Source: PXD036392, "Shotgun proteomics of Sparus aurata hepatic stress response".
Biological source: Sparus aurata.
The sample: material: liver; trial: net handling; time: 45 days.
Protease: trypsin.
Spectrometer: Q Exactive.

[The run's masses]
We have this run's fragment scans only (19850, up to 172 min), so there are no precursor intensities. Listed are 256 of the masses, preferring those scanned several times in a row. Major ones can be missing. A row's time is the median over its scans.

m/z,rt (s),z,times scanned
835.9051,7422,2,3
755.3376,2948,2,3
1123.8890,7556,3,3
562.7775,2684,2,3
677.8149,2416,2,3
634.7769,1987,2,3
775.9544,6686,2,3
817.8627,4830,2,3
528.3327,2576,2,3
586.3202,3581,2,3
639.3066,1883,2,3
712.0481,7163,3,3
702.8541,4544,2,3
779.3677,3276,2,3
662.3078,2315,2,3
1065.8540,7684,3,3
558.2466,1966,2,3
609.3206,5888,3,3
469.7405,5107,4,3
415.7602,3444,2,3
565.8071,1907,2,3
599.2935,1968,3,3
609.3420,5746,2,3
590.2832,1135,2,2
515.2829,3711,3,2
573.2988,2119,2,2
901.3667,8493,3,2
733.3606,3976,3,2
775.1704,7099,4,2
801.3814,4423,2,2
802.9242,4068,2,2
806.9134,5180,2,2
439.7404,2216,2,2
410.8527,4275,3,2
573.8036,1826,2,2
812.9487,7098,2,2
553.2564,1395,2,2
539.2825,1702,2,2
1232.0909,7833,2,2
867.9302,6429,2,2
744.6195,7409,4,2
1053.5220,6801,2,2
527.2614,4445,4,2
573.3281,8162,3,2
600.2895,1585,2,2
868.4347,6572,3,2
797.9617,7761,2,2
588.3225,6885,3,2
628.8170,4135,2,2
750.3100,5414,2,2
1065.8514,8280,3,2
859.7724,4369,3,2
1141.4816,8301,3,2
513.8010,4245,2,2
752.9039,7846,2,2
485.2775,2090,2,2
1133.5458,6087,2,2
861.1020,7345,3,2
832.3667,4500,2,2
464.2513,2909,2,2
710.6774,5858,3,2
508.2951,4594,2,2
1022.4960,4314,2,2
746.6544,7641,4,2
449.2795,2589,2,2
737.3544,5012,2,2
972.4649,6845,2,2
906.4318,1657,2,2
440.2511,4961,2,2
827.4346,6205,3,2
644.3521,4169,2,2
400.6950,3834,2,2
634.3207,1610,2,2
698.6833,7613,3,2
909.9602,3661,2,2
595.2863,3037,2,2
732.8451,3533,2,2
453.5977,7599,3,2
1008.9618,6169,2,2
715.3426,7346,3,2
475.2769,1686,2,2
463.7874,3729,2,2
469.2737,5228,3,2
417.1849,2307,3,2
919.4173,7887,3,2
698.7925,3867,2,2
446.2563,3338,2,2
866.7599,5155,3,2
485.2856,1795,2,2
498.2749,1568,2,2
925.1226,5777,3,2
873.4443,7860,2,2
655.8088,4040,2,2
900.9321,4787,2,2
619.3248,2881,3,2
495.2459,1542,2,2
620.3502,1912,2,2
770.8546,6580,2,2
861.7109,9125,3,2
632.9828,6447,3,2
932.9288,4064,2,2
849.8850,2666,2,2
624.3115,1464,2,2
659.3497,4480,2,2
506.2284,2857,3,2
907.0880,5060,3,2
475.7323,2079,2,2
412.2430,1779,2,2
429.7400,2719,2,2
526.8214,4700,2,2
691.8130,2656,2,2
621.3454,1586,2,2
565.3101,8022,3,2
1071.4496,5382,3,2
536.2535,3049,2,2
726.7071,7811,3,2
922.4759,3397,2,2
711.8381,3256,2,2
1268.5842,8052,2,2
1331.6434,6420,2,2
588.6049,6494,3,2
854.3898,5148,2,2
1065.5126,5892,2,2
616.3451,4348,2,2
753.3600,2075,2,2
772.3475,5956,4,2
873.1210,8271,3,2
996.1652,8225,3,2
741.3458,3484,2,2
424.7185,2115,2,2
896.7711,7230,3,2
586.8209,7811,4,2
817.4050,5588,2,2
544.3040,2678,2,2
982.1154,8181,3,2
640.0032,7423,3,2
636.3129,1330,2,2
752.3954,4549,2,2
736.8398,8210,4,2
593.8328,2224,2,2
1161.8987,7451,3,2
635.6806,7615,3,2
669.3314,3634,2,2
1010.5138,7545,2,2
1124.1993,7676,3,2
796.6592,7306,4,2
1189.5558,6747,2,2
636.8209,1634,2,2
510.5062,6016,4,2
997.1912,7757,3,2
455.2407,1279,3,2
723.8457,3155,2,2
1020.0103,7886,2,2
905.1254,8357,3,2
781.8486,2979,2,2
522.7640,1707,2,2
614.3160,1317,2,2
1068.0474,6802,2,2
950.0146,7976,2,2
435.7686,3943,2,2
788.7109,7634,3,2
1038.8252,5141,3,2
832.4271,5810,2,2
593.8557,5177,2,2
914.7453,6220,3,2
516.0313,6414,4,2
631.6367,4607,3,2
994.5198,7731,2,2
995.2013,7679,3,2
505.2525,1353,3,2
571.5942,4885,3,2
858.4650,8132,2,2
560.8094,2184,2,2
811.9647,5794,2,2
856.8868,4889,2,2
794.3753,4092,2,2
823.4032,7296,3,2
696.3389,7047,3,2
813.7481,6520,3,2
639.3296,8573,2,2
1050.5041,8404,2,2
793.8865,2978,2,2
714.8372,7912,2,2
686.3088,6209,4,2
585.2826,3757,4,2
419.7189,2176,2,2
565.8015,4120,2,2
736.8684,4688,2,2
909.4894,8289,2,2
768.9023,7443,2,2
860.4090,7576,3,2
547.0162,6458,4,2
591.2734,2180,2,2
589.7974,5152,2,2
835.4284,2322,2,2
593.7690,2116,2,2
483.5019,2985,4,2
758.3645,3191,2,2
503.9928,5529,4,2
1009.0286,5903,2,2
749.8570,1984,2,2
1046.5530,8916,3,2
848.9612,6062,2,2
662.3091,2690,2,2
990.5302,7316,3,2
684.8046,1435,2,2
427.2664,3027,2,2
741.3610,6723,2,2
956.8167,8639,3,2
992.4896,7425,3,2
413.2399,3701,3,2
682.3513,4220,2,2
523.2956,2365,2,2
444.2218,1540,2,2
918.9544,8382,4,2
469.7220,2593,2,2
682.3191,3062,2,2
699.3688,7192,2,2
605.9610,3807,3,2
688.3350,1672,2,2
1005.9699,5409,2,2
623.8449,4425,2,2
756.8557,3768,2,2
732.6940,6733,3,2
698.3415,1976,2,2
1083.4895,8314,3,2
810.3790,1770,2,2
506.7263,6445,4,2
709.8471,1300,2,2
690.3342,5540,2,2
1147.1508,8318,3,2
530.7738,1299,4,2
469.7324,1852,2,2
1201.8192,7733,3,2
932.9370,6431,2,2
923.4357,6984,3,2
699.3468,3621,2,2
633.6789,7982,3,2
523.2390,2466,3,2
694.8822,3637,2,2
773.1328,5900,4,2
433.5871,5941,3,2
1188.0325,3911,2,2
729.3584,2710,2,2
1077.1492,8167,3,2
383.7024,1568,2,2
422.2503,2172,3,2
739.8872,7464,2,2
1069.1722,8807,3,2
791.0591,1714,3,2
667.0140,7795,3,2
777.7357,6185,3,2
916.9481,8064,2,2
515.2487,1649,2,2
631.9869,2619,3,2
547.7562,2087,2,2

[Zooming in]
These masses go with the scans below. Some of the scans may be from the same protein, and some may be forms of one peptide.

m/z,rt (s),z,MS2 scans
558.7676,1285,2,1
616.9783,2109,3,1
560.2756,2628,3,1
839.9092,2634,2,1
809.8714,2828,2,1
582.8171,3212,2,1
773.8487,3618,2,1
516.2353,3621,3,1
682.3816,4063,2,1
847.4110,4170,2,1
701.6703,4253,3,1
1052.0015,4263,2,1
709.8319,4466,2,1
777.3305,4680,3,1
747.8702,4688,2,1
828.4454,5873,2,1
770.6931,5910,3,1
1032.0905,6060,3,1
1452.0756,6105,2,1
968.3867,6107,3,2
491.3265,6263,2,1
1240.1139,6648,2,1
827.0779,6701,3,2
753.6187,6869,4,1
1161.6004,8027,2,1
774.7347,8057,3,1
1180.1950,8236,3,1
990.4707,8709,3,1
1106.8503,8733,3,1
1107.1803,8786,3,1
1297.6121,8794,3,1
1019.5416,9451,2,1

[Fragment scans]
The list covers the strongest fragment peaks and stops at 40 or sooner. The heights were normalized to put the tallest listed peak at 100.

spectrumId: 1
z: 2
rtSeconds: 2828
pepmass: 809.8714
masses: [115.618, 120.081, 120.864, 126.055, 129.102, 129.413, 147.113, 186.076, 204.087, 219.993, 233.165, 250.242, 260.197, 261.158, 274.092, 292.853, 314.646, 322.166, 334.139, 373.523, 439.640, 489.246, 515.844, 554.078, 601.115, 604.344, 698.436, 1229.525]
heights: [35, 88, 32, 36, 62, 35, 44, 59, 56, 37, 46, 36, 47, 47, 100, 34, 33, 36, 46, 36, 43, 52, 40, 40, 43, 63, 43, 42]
Putative IDs:
* LFEGENAHMTPMNK, strong, 90%
Peaks accounted for: imm(F) (120.081); y1-H2O (129.102); y4 (489.246); b2 (261.158); a2 (233.165); FEG internal (334.139); y1 (147.113); y11 (1229.525)

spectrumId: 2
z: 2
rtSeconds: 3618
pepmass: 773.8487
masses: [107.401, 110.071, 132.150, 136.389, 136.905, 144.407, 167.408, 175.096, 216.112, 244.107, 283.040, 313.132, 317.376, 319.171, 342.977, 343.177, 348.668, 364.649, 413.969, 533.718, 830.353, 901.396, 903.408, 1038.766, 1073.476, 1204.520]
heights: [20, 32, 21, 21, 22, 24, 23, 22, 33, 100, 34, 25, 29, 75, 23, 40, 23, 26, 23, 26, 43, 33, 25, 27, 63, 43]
Putative IDs:
* GWVMTAAHC[Carbamidomethyl]VDSGR, strong, 90%
Peaks accounted for: b2 (244.107); y3 (319.171); y10 (1073.476); y11 (1204.520); y7 (830.353); b3 (343.177); a2 (216.112); y8 (901.396); imm(H) (110.071)

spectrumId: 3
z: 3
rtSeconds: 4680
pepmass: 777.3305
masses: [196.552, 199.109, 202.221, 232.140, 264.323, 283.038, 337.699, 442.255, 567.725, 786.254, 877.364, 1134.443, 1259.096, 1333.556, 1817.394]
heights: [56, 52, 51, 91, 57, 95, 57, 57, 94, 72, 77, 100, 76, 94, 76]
Putative IDs:
* [Acetyl]-SADDLNPAATPTPC[Carbamidomethyl]EDTQGDGR, weak, 60%
Peaks accounted for: y10 (1134.443); y10++ (567.725); y2 (232.140); y8 (877.364)

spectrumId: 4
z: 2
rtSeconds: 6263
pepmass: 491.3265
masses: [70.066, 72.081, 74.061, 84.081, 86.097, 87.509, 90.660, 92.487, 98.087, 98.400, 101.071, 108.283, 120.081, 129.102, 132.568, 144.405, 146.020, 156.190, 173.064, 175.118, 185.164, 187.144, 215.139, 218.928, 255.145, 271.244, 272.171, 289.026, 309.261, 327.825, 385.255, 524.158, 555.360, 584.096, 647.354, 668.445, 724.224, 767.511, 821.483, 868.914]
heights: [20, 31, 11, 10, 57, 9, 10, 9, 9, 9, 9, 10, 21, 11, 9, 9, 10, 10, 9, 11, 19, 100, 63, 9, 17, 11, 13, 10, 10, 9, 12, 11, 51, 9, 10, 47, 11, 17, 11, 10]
Putative IDs:
* TLVLGILPR, very strong, 99%
Peaks accounted for: a2 (187.144); b2 (215.139); imm(L/I) (86.097); y5 (555.360); y6 (668.445); imm(V) (72.081); imm(P) (70.066); y7 (767.511); y2-NH3 (255.145); y2 (272.171); y3 (385.255); a1 (74.061); y1 (175.118)

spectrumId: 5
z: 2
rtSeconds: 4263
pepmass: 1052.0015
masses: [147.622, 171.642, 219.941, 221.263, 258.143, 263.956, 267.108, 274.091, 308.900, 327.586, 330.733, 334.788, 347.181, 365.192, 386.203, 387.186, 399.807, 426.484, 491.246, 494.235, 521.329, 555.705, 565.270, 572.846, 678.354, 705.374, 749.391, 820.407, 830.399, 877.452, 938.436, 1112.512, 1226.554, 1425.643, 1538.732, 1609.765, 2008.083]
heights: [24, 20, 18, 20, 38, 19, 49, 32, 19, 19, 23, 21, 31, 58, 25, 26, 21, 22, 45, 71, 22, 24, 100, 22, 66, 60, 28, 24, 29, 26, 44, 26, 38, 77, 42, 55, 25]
Putative IDs:
* NIHEALAQDYQDTLSQEK, very strong, 99%
Peaks accounted for: b5 (565.270); y12 (1425.643); b4 (494.235); b6 (678.354); y6 (705.374); b3 (365.192); y14 (1609.765); HE internal (267.108); y4 (491.246); y16++ (938.436); y13 (1538.732); y2-H2O (258.143); y10 (1226.554); b3-H2O (347.181); b7 (749.391); y3-NH3 (387.186); b8 (877.452); y3-H2O (386.203); y7 (820.407)

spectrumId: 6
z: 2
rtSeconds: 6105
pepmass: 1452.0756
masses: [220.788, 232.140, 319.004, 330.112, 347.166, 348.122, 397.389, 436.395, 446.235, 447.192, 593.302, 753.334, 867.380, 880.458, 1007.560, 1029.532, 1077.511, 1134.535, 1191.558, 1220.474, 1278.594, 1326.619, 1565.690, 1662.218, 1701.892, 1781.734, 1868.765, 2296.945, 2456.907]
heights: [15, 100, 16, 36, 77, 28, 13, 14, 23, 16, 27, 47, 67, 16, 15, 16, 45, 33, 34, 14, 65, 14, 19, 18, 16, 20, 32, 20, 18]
Putative IDs:
* DTMVC[Carbamidomethyl]GGGGAESGC[Carbamidomethyl]NGDSGGPLNC[Carbamidomethyl]FVDGR, very strong, 99%
Peaks accounted for: y2 (232.140); y3 (347.166); y7 (867.380); y12 (1278.594); y6 (753.334); y9 (1077.511); b3-H2O (330.112); y11 (1191.558); y10 (1134.535); y18 (1868.765); b3 (348.122); y5 (593.302); y4 (446.235); y17 (1781.734); y24 (2296.945); b4 (447.192); y25-NH3++ (1220.474)

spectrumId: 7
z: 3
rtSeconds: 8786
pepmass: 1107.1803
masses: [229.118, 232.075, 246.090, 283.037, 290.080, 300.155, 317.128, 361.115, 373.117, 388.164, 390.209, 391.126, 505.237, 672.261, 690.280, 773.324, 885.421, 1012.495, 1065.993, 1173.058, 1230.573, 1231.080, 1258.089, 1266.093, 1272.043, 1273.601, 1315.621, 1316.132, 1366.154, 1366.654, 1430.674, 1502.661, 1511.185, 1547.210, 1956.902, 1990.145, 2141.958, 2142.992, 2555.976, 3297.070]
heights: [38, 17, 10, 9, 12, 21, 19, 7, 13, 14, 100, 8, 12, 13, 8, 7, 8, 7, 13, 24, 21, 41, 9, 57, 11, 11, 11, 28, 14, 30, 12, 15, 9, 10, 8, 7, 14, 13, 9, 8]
Putative IDs:
* VEAC[Carbamidomethyl]ETVADTLFNTVWTLGC[Carbamidomethyl]RPYMN[Deamidated]SQR, strong, 90%
Peaks accounted for: y3 (390.209); y21++ (1266.093); y20++ 13C (1231.080); b2 (229.118); y23++ 13C (1366.654); y22++ 13C (1316.132); y19++ (1173.058); b3 (300.155); y20++ (1230.573); AC[Carbamidomethyl] internal (232.075); y23++ (1366.154); C[Carbamidomethyl]ET-H2O internal (373.117); b6-H2O (672.261); y17++ (1065.993); C[Carbamidomethyl]E internal (290.080); y4 (505.237); y24++ (1430.674); y22++ (1315.621); b6 (690.280); C[Carbamidomethyl]ET internal (391.126); EAC[Carbamidomethyl] internal (361.115)

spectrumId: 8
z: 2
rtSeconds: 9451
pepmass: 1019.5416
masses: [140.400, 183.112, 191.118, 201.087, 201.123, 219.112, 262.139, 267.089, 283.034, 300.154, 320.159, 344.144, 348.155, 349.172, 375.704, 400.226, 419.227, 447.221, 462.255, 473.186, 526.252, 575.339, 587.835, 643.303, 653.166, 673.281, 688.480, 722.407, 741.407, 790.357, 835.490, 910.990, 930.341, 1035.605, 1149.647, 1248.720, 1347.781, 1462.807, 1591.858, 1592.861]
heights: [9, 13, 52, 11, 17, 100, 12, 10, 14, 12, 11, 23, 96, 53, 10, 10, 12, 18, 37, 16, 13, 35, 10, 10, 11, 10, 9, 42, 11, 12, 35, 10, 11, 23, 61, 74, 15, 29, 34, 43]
Putative IDs:
* FAEVEDVVNSILFLLSDK, very strong, 99%
Peaks accounted for: b2 (219.112); b3 (348.155); y11 (1248.720); y10 (1149.647); y3 (349.172); a2 (191.118); y14 13C (1592.861); y6 (722.407); y4 (462.255); y7 (835.490); y5 (575.339); y14 (1591.858); y13 (1462.807); VED internal (344.144); y9 (1035.605); b4 (447.221); SI internal (201.123); EVED internal (473.186); y12 (1347.781); SI-H2O internal (183.112); AEV internal (300.154); y2 (262.139); a4 (419.227); b7 (790.357); AE internal (201.087); a3 (320.159); b6-H2O (673.281)

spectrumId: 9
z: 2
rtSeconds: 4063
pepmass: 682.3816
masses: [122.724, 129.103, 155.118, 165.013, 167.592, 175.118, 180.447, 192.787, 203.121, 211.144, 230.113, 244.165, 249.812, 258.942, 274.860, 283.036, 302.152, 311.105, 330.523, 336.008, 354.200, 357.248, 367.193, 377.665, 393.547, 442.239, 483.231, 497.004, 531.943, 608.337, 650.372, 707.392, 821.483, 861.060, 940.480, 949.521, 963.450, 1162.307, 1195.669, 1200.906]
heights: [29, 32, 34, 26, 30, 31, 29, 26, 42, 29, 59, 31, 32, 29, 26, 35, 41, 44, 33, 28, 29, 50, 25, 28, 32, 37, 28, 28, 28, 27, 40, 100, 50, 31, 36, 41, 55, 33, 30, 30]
Putative IDs:
* VMALELGPHQIR, strong, 90%
Peaks accounted for: y6 (707.392); a2 (203.121); y8 (949.521); b3 (302.152); y5 (650.372); y1 (175.118); y6++ (354.200)

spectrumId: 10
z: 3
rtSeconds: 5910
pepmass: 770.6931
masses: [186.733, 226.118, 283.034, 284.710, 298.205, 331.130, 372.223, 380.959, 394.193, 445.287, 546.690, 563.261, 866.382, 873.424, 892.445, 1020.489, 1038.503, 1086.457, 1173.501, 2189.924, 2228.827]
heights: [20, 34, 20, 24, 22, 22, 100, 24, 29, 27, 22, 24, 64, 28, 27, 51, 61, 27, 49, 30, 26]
Putative IDs:
* YYVHGIASFVSGYGC[Carbamidomethyl]NYPQK, strong, 90%
Peaks accounted for: y3 (372.223); y7 (866.382); b9 (1038.503); b9-H2O (1020.489); y10 (1173.501); PQ internal (226.118); b8-H2O (873.424); y9 (1086.457); b4 (563.261)

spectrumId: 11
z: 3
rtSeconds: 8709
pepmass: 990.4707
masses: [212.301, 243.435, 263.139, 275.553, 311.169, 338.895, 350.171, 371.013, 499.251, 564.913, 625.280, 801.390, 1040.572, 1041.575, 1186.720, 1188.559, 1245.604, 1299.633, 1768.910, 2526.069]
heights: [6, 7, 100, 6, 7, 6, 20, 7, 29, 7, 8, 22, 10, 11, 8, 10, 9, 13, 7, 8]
Putative IDs:
* TGKPDPGEVFRDPPFQFNTMNLMSPF, weak, 60%
Peaks accounted for: y2 (263.139); b5 (499.251); y3 (350.171); b12 (1299.633); b21++ (1188.559)

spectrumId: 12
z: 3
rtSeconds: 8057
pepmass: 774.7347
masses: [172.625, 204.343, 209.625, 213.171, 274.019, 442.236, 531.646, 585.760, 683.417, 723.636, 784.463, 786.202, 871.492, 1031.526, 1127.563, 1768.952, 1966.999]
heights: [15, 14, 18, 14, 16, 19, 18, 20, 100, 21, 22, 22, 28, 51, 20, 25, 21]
Putative IDs:
* STFATPGVNVGLFC[Carbamidomethyl]STPAVAIGR, weak, 60%
Peaks accounted for: y7 (683.417); b11 (1031.526); y9 (871.492); y8 (784.463); b12-NH3 (1127.563)

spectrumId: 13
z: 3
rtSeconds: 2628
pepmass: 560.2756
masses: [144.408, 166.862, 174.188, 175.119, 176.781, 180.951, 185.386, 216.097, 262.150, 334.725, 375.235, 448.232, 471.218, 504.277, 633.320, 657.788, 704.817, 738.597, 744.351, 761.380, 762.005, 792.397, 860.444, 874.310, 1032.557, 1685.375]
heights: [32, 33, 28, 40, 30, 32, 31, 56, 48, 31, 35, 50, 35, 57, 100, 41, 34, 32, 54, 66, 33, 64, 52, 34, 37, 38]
Putative IDs:
* NPHVQDQVQEELSR, very strong, 99%
Peaks accounted for: y5 (633.320); y6 (761.380); y4 (504.277); y6-NH3 (744.351); y7 (860.444); b4 (448.232); y2 (262.150); y1 (175.119); VQDQ internal (471.218); y3 (375.235)

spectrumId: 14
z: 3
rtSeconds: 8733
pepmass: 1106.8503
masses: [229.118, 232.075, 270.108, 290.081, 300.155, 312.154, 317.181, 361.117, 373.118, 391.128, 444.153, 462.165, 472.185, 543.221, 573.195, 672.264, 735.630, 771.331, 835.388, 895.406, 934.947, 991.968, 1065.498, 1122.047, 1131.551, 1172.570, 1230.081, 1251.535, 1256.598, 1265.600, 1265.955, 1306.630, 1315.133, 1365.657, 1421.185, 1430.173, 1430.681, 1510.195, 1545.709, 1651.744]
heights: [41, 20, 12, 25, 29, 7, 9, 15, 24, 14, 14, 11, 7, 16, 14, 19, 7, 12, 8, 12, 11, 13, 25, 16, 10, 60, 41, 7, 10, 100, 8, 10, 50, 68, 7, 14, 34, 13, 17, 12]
Compared with scan 7, this peptide measures about 0.99 Da lighter. Recurring here: that scan's b2 and b3. Moved by the same mass, divided by the ion's charge: that scan's y17++ to 1065.498, y19++ to 1172.570, y20++ to 1230.081, y21++ to 1265.600, y22++ to 1315.133.
Putative IDs:
* VEAC[Carbamidomethyl]ETVADTLFNTVWTLGC[Carbamidomethyl]RPYMNSQR, strong, 90%
Peaks accounted for: y21++ (1265.600); y23++ (1365.657); y19++ (1172.570); y22++ (1315.133); b2 (229.118); y20++ (1230.081); y24++ 13C (1430.681); b3 (300.155); y17++ (1065.498); C[Carbamidomethyl]E internal (290.081); C[Carbamidomethyl]ET-H2O internal (373.118); AC[Carbamidomethyl] internal (232.075); b6-H2O (672.264); y26++ (1545.709); y18++ (1122.047); EAC[Carbamidomethyl] internal (361.117); y24++ (1430.173); C[Carbamidomethyl]ET internal (391.128); y16++ (991.968); y25++ (1510.195); y13-NH3 (1651.744); b7-H2O (771.331); y7 (895.406); AC[Carbamidomethyl]ET internal (462.165); y15++ (934.947); y21-H2O++ (1256.598); y22-NH3++ (1306.630); y10-NH3 (1251.535); y24-H2O++ (1421.185)

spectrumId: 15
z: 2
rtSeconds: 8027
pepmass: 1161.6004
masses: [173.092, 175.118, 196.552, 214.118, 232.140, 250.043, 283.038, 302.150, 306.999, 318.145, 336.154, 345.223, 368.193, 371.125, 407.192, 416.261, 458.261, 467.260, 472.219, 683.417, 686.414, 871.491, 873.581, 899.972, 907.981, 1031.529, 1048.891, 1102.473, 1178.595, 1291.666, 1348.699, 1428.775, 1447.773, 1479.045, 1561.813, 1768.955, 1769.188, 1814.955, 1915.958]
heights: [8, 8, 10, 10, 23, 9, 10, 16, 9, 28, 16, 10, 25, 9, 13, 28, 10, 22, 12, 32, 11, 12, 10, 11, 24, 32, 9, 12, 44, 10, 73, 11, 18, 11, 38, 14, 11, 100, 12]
Putative IDs:
* STFATPGVNVGLFC[Carbamidomethyl]STPAVAIGR, very strong, 99%
Peaks accounted for: y18 (1814.955); y13 (1348.699); y11 (1178.595); y15 (1561.813); y7 (683.417); b3-H2O (318.145); y4 (416.261); PGVN internal (368.193); y18++ (907.981); y2 (232.140); PGVNV internal (467.260); y14 (1447.773); b3 (336.154); b4 (407.192); y9 (871.491); b13 (1291.666); y3 (345.223); VN internal (214.118); AT internal (173.092); y1 (175.118)

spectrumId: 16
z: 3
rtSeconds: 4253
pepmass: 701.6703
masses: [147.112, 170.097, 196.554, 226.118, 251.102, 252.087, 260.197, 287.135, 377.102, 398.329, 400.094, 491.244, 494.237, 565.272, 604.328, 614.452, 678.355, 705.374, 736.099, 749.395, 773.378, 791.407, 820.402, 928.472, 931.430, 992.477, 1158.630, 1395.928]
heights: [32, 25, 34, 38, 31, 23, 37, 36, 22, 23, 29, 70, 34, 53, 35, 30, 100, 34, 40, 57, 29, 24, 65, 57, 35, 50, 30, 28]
Same neutral mass as scan 5, at another charge and at about the same time. The peaks in common include that scan's b4, b5, b6, b7, y4, y6 and y7.
Putative IDs:
* NIHEALAQDYQDTLSQEK, very strong, 99%
Peaks accounted for: b6 (678.355); y4 (491.244); y7 (820.402); b7 (749.395); b5 (565.272); b9 (992.477); y5 (604.328); y8-NH3 (931.430); y6 (705.374); b4 (494.237); y1 (147.112)

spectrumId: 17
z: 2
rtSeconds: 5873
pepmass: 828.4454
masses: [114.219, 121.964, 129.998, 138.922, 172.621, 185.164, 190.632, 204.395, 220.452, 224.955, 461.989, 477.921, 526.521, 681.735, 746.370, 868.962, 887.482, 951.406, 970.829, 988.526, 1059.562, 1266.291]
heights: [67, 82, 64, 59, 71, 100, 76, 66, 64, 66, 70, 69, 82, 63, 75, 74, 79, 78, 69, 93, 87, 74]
Putative IDs:
* VIDPATATGVDLQDIK, weak, 60%
Peaks accounted for: a2 (185.164); y9 (988.526); y10 (1059.562); y8 (887.482)

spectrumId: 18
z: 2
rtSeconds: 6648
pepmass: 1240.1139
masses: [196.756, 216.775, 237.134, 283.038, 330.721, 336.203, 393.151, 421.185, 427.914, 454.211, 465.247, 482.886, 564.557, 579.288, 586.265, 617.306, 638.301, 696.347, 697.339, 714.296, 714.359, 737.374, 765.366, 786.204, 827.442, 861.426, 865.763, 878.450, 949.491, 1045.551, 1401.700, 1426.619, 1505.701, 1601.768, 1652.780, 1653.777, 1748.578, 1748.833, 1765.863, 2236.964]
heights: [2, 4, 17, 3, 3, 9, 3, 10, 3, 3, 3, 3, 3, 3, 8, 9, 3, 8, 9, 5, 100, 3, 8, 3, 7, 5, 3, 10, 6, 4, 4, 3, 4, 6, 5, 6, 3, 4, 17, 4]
Putative IDs:
* VHVENWIAENQNAFLPPVC[Carbamidomethyl]NK, very strong, 99%
Peaks accounted for: y6 (714.359); b15 (1765.863); b2 (237.134); y3 (421.185); b7 (878.450); b3 (336.203); y6-NH3 (697.339); y5 (617.306); b6 (765.366); y7 (827.442); b14 13C (1653.777); b8 (949.491); y14 (1601.768); b14 (1652.780); b7-NH3 (861.426); b15-NH3 (1748.833); b13 (1505.701); y9 (1045.551); y12 (1401.700); b4 (465.247); b5 (579.288); PPVC[Carbamidomethyl] internal (454.211); a6 (737.374)

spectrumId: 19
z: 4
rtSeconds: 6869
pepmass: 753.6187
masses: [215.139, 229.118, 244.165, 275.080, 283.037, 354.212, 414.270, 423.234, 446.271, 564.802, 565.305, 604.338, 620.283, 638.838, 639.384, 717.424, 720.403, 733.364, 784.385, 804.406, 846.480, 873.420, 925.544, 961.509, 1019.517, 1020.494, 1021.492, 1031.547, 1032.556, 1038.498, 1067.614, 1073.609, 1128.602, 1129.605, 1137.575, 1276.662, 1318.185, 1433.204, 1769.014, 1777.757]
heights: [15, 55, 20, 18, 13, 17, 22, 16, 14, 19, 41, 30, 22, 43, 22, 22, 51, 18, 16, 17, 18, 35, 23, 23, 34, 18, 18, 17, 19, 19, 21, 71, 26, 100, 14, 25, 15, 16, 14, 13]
Putative IDs:
* YYVHGIASFVSGYGC[Carbamidomethyl]NYPQKPTVFTR, strong, 90%
Peaks accounted for: y9 (1073.609); y6 (720.403); b8-H2O (873.420); b5 (620.283); b9 (1038.498); b6 (733.364); b9-H2O 13C (1021.492); b9-H2O (1020.494); b7 (804.406); PQK internal (354.212); y3 (423.234); y13++ (784.385); b10 (1137.575)

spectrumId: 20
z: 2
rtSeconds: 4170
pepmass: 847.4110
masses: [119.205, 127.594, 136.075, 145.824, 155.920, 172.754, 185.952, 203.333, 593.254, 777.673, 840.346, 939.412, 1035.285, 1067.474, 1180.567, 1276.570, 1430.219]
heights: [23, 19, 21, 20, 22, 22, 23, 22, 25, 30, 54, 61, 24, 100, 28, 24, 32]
Putative IDs:
* VAGSAQIQVYNMC[Carbamidomethyl]PR, strong, 90%
Peaks accounted for: y8 (1067.474); y7 (939.412); y6 (840.346); y9 (1180.567); imm(Y) (136.075)

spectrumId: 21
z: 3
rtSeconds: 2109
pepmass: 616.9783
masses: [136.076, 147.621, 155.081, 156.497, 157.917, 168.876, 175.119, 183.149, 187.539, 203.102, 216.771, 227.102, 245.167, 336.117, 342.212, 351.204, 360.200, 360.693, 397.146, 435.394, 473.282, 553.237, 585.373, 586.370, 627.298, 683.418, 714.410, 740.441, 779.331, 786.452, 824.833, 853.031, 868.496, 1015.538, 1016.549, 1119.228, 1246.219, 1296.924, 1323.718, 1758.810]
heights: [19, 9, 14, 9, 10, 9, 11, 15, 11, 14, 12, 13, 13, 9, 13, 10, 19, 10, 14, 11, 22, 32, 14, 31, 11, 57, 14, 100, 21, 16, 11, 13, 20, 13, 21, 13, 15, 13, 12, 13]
Putative IDs:
* VGHGSDPETTQGPLINAR, very strong, 99%
Peaks accounted for: y7 (740.441); y6 (683.418); b6 (553.237); y5 (586.370); y4 (473.282); b8 (779.331); y8 (868.496); y3 (360.200); TT internal (203.102); GP internal (155.081); HGSD internal (397.146); PE internal (227.102); y6++ (342.212); y1 (175.119)

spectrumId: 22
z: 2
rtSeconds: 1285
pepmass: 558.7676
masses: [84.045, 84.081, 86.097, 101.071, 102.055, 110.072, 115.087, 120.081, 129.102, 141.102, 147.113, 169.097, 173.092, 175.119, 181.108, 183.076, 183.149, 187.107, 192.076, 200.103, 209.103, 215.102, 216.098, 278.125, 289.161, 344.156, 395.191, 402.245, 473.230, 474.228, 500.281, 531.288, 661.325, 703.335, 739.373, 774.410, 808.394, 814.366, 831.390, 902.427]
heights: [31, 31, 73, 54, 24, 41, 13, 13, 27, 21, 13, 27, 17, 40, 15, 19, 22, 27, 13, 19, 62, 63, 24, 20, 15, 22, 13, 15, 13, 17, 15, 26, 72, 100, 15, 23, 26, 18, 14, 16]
Putative IDs:
* VDAQGDEINR, very strong, 99%
Peaks accounted for: y6 (703.335); imm(L/I) (86.097); b2 (215.102); imm(Q) (101.071); y1 (175.119); imm(E-H2O) (84.045); a2 (187.107); y4 (531.288); imm(E) (102.055); y7-NH3 (814.366); y8 (902.427); y2 (289.161); y3 (402.245); y7 (831.390)

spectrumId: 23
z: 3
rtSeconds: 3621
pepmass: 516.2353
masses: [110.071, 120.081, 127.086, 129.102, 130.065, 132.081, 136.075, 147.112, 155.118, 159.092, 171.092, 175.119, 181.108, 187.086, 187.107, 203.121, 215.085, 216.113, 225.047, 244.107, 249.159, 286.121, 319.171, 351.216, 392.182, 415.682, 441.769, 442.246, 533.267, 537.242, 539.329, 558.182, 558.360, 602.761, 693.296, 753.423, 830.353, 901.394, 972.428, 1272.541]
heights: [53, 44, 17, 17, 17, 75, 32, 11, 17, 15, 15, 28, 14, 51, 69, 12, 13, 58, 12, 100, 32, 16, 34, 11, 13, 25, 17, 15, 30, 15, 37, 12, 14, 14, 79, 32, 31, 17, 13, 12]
The same neutral mass as scan 2, at another charge and at about the same time. Shared peaks include that scan's b2, y3, y7 and y8.
Putative IDs:
* GWVMTAAHC[Carbamidomethyl]VDSGR, very strong, 99%
Peaks accounted for: b2 (244.107); y6 (693.296); a2 (216.113); imm(H) (110.071); y3 (319.171); y7 (830.353); y5 (533.267); y1 (175.119); y7++ (415.682); y8 (901.394); imm(W) (159.092); y10++ (537.242); y11++ (602.761); y9 (972.428)

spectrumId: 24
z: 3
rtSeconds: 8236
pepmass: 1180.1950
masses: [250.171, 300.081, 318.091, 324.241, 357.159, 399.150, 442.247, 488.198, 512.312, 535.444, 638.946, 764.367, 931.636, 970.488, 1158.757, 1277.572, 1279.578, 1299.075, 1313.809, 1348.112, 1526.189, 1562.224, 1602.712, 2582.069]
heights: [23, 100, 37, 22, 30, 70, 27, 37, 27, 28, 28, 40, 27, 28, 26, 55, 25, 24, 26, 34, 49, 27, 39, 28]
Putative IDs:
* DDSVAPGAMVTYEWTLAETHSPTAEDTNC[Carbamidomethyl]LTR, weak, 60%
Peaks accounted for: b3-H2O (300.081); b4-H2O (399.150); y11 (1277.572); y27++ (1526.189); y6 (764.367); y14 (1602.712); b5 (488.198); b3 (318.091); y23++ (1348.112); PGAM internal (357.159)

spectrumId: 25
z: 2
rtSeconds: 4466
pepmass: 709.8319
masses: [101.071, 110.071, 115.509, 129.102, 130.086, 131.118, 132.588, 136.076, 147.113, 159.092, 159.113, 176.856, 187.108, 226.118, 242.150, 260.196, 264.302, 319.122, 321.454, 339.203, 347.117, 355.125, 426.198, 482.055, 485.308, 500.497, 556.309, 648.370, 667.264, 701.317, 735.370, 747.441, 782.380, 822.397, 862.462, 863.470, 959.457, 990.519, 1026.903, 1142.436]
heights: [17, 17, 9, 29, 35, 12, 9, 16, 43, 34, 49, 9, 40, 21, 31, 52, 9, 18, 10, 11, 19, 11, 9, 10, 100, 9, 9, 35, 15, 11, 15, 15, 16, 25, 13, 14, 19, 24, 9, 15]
Putative IDs:
* WC[Carbamidomethyl]LHSIC[Carbamidomethyl]SDLK, very strong, 99%
Peaks accounted for: y2 (260.196); y1 (147.113); y1-NH3 (130.086); imm(W) (159.092); y1-H2O (129.102); y7 (822.397); b2 (347.117); y8 (959.457); a2 (319.122); imm(H) (110.071); y6 (735.370); parent-NH3++ (701.317)

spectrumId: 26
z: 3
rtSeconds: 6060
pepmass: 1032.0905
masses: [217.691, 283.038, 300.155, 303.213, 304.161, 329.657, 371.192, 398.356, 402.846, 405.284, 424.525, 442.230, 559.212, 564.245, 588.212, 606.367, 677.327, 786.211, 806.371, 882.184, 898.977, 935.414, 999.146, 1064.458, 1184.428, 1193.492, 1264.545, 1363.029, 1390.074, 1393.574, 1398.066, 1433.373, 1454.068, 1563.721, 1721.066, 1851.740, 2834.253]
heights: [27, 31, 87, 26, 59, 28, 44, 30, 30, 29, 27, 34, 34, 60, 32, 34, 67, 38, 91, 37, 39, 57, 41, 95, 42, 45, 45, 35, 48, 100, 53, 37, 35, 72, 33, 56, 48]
Putative IDs:
* AVEAFNDTEEHAEEEEAEEEELMEER, strong, 90%
Peaks accounted for: y11 (1393.574); y8 (1064.458); y6 (806.371); b3 (300.155); y5 (677.327); y4 (564.245); y2 (304.161); y7 (935.414); y15 (1851.740); y23++ (1398.066); y10 (1264.545); y9 (1193.492); b4 (371.192); y24-NH3++ (1454.068)

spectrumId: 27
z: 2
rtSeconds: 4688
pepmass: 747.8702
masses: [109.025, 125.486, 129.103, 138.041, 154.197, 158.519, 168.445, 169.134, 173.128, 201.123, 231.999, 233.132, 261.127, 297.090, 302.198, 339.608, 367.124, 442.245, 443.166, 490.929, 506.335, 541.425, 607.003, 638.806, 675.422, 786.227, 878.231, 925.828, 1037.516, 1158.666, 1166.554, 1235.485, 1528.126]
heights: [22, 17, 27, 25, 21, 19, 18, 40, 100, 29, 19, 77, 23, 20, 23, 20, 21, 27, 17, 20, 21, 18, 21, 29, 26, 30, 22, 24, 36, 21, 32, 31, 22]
Putative IDs:
* TVQEDEEASVFLK, strong, 90%
Peaks accounted for: a2 (173.128); y9 (1037.516); y10 (1166.554); y11-H2O++ (638.806); b2 (201.123); y1-H2O (129.103); y4 (506.335)

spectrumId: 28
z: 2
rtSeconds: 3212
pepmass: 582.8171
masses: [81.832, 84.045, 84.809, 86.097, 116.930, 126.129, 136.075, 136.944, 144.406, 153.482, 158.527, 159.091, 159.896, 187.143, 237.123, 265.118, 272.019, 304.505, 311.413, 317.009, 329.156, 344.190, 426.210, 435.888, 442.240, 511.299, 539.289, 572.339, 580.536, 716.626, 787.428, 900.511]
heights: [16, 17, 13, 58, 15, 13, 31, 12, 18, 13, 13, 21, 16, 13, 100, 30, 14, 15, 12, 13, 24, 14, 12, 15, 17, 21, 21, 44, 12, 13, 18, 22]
Putative IDs:
* TYITNPASGLK, strong, 90%
Peaks accounted for: a2 (237.123); imm(L/I) (86.097); y6 (572.339); imm(Y) (136.075); b2 (265.118); y9 (900.511); y8 (787.428); y9-NH3++ (442.240)

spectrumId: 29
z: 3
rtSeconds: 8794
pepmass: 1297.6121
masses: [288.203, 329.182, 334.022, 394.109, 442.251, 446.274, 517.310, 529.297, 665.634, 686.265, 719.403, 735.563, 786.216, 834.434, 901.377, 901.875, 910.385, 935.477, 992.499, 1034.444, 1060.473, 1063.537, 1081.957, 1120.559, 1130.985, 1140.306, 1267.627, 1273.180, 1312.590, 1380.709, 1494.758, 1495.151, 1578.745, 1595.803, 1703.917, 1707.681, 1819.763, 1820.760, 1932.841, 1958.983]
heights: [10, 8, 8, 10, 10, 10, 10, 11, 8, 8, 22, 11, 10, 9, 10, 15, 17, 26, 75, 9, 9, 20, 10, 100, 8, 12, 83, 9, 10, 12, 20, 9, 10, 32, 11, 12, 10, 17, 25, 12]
Putative IDs:
* EEESSVTDSHFNETNLIYTVTNLFGAGTDTTAGTLR, strong, 90%
Peaks accounted for: y12 (1120.559); y13 (1267.627); y10 (992.499); y16 (1595.803); y9 (935.477); b17 (1932.841); y7 (719.403); y11 (1063.537); y15 (1494.758); b16++ (910.385); b16 13C (1820.760); b16-NH3++ (901.875); y19 (1958.983); y14 (1380.709); y2 (288.203); y4 (446.274); y5 (517.310); b16 (1819.763); b16-H2O++ (901.377); y8 (834.434); TNL internal (329.182)

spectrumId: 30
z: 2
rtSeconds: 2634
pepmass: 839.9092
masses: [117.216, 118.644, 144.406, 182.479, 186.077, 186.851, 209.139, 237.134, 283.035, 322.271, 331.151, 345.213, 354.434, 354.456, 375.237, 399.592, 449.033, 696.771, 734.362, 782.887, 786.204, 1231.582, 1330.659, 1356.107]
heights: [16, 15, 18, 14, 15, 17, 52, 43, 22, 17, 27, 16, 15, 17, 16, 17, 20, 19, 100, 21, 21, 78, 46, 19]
Putative IDs:
* NPHVQDQVQEELSR, strong, 90%
Peaks accounted for: y12++ (734.362); y10 (1231.582); HV-CO internal (209.139); y11 (1330.659); HV internal (237.134); b3-H2O (331.151); y13++ (782.887); y3 (375.237)

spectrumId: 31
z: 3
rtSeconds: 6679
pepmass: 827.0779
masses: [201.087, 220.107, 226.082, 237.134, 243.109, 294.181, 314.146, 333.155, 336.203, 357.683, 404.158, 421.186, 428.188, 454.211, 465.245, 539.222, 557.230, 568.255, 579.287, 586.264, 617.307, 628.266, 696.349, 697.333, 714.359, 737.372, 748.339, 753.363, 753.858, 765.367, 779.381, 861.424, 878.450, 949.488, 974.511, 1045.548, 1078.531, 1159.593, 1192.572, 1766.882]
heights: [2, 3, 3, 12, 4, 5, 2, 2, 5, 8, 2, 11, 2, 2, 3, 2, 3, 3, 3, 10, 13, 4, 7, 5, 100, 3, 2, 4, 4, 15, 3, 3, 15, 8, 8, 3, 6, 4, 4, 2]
Same neutral mass as scan 18, in a different charge state. Recurring here: scan 18's b5, b6, b7, b8, y3, y5, y6 and y9.
Putative IDs:
* VHVENWIAENQNAFLPPVC[Carbamidomethyl]NK, very strong, 99%
Peaks accounted for: y6 (714.359); b6 (765.367); b7 (878.450); y5 (617.307); b2 (237.134); y3 (421.186); y8 (974.511); b8 (949.488); y6++ (357.683); b9 (1078.531); y6-NH3 (697.333); b3 (336.203); PPV internal (294.181); b13++ 13C (753.858); y10 (1159.593); NQ internal (243.109); b13++ (753.363); b10 (1192.572); b5 (579.287); a6 (737.372); b4 (465.245); y9 (1045.548); b7-NH3 (861.424); PPVC[Carbamidomethyl]N internal (568.255); PPVC[Carbamidomethyl] internal (454.211); NQNA internal (428.188); QNA internal (314.146); b6-NH3 (748.339); y3-NH3 (404.158); NAF internal (333.155); AE internal (201.087)

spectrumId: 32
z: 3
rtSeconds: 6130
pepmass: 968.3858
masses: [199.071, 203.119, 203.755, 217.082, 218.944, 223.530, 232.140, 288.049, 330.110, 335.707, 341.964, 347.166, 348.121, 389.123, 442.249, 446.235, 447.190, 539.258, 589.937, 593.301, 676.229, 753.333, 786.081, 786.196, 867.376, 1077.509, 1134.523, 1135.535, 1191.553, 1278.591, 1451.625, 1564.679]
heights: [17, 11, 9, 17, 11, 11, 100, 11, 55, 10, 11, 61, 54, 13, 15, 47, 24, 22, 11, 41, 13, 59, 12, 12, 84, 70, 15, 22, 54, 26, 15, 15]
Same neutral mass as scan 6, at another charge and at about the same time. The peaks in common include that scan's y4, y5, y6, y7, y9, y10, y11 and y12.
Putative IDs:
* DTMVC[Carbamidomethyl]GGGGAESGC[Carbamidomethyl]NGDSGGPLNC[Carbamidomethyl]FVDGR, very strong, 99%
Peaks accounted for: y2 (232.140); y7 (867.376); y9 (1077.509); y3 (347.166); y6 (753.333); b3-H2O (330.110); b3 (348.121); y11 (1191.553); y4 (446.235); y5 (593.301); y12 (1278.591); b4 (447.190); y9++ (539.258); b2-H2O (199.071); b2 (217.082); y15 (1564.679); y10 (1134.523); GC[Carbamidomethyl]NG internal (389.123)

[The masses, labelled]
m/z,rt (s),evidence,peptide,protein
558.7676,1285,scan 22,VDAQGDEINR,calcoco2
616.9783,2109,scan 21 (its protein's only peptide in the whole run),VGHGSDPETTQGPLINAR,ALDH5A1 (rests on one peptide)
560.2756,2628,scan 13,NPHVQDQVQEELSR,Cytochrome P450 2K1-like (A0A671YLX0)
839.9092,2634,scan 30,NPHVQDQVQEELSR,Cytochrome P450 2K1-like (A0A671YLX0)
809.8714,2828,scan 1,LFEGENAHMTPMNK,IQGAP2
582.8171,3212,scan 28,TYITNPASGLK,Hephaestin (A0A671YT73)
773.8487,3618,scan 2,GWVMTAAHC[Carbamidomethyl]VDSGR,CELA1
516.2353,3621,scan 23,GWVMTAAHC[Carbamidomethyl]VDSGR,CELA1
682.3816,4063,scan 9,VMALELGPHQIR,DCXR
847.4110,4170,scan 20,VAGSAQIQVYNMC[Carbamidomethyl]PR,Cytochrome P450 2K1-like (A0A671YLX0)
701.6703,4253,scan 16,NIHEALAQDYQDTLSQEK,IQGAP2
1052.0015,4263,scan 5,NIHEALAQDYQDTLSQEK,IQGAP2
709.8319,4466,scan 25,WC[Carbamidomethyl]LHSIC[Carbamidomethyl]SDLK,PLA2G12B
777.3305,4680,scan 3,[Acetyl]-SADDLNPAATPTPC[Carbamidomethyl]EDTQGDGR (uncertain),"PAFAH1B3, if the peptide is right"
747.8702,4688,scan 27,TVQEDEEASVFLK,Hephaestin (A0A671YT73)
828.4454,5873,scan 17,VIDPATATGVDLQDIK (uncertain),"CCT4, if the peptide is right"
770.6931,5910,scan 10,YYVHGIASFVSGYGC[Carbamidomethyl]NYPQK,CELA1
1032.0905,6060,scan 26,AVEAFNDTEEHAEEEEAEEEELMEER,MVP
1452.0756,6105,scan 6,DTMVC[Carbamidomethyl]GGGGAESGC[Carbamidomethyl]NGDSGGPLNC[Carbamidomethyl]FVDGR,CELA1
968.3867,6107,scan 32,DTMVC[Carbamidomethyl]GGGGAESGC[Carbamidomethyl]NGDSGGPLNC[Carbamidomethyl]FVDGR,CELA1
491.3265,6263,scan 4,TLVLGILPR,PAFAH1B3
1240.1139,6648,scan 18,VHVENWIAENQNAFLPPVC[Carbamidomethyl]NK,HAAO
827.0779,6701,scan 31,VHVENWIAENQNAFLPPVC[Carbamidomethyl]NK,HAAO
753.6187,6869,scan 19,YYVHGIASFVSGYGC[Carbamidomethyl]NYPQKPTVFTR,CELA1
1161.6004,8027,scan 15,STFATPGVNVGLFC[Carbamidomethyl]STPAVAIGR,ECHDC3
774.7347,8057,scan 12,STFATPGVNVGLFC[Carbamidomethyl]STPAVAIGR (uncertain),"ECHDC3, if the peptide is right"
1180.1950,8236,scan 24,DDSVAPGAMVTYEWTLAETHSPTAEDTNC[Carbamidomethyl]LTR (uncertain),"Hephaestin (A0A671YT73), if the peptide is right"
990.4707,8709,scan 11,TGKPDPGEVFRDPPFQFNTMNLMSPF (uncertain),"HAAO, if the peptide is right"
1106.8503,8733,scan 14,VEAC[Carbamidomethyl]ETVADTLFNTVWTLGC[Carbamidomethyl]RPYMNSQR,PLA2G12B
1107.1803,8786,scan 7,VEAC[Carbamidomethyl]ETVADTLFNTVWTLGC[Carbamidomethyl]RPYMN[Deamidated]SQR,PLA2G12B
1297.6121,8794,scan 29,EEESSVTDSHFNETNLIYTVTNLFGAGTDTTAGTLR,Cytochrome P450 2K1-like (A0A671YLX0)
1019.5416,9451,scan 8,FAEVEDVVNSILFLLSDK,DCXR

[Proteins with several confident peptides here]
- Scans 1, 5 and 16: 2 peptides of IQ motif containing GTPase activating protein 2 (IQGAP2, A0A671TM12). These scans cover residues 256-273 and 1242-1255 of its 1662 residues.
- Scans 2, 6, 10, 19, 23 and 32: 4 peptides of pancreatic elastase (CELA1, A0A671UH98). These scans cover residues 69-82 and 201-255 of its 274 residues.
- Scans 7, 14 and 25: 2 peptides of Group XIIB secretory phospholipase A2-like protein (PLA2G12B, A0A023I9C8). These scans cover residues 153-163 and 172-199 of its 212 residues.
- Scans 8 and 9: 2 peptides of Dicarbonyl/L-xylulose reductase (DCXR, A0A671V4N3). These scans cover residues 162-173 and 209-226 of its 244 residues.
- Scans 13, 20, 29 and 30: 3 peptides of Cytochrome P450 2K1-like (LOC115574775, A0A671YLX0). These scans cover residues 220-234, 286-321 and 330-343 of its 522 residues.
- Scans 27 and 28: 2 peptides of Hephaestin (CP, A0A671YT73). These scans cover residues 49-61 and 242-252 of its 1095 residues. Scan 24 may belong here too.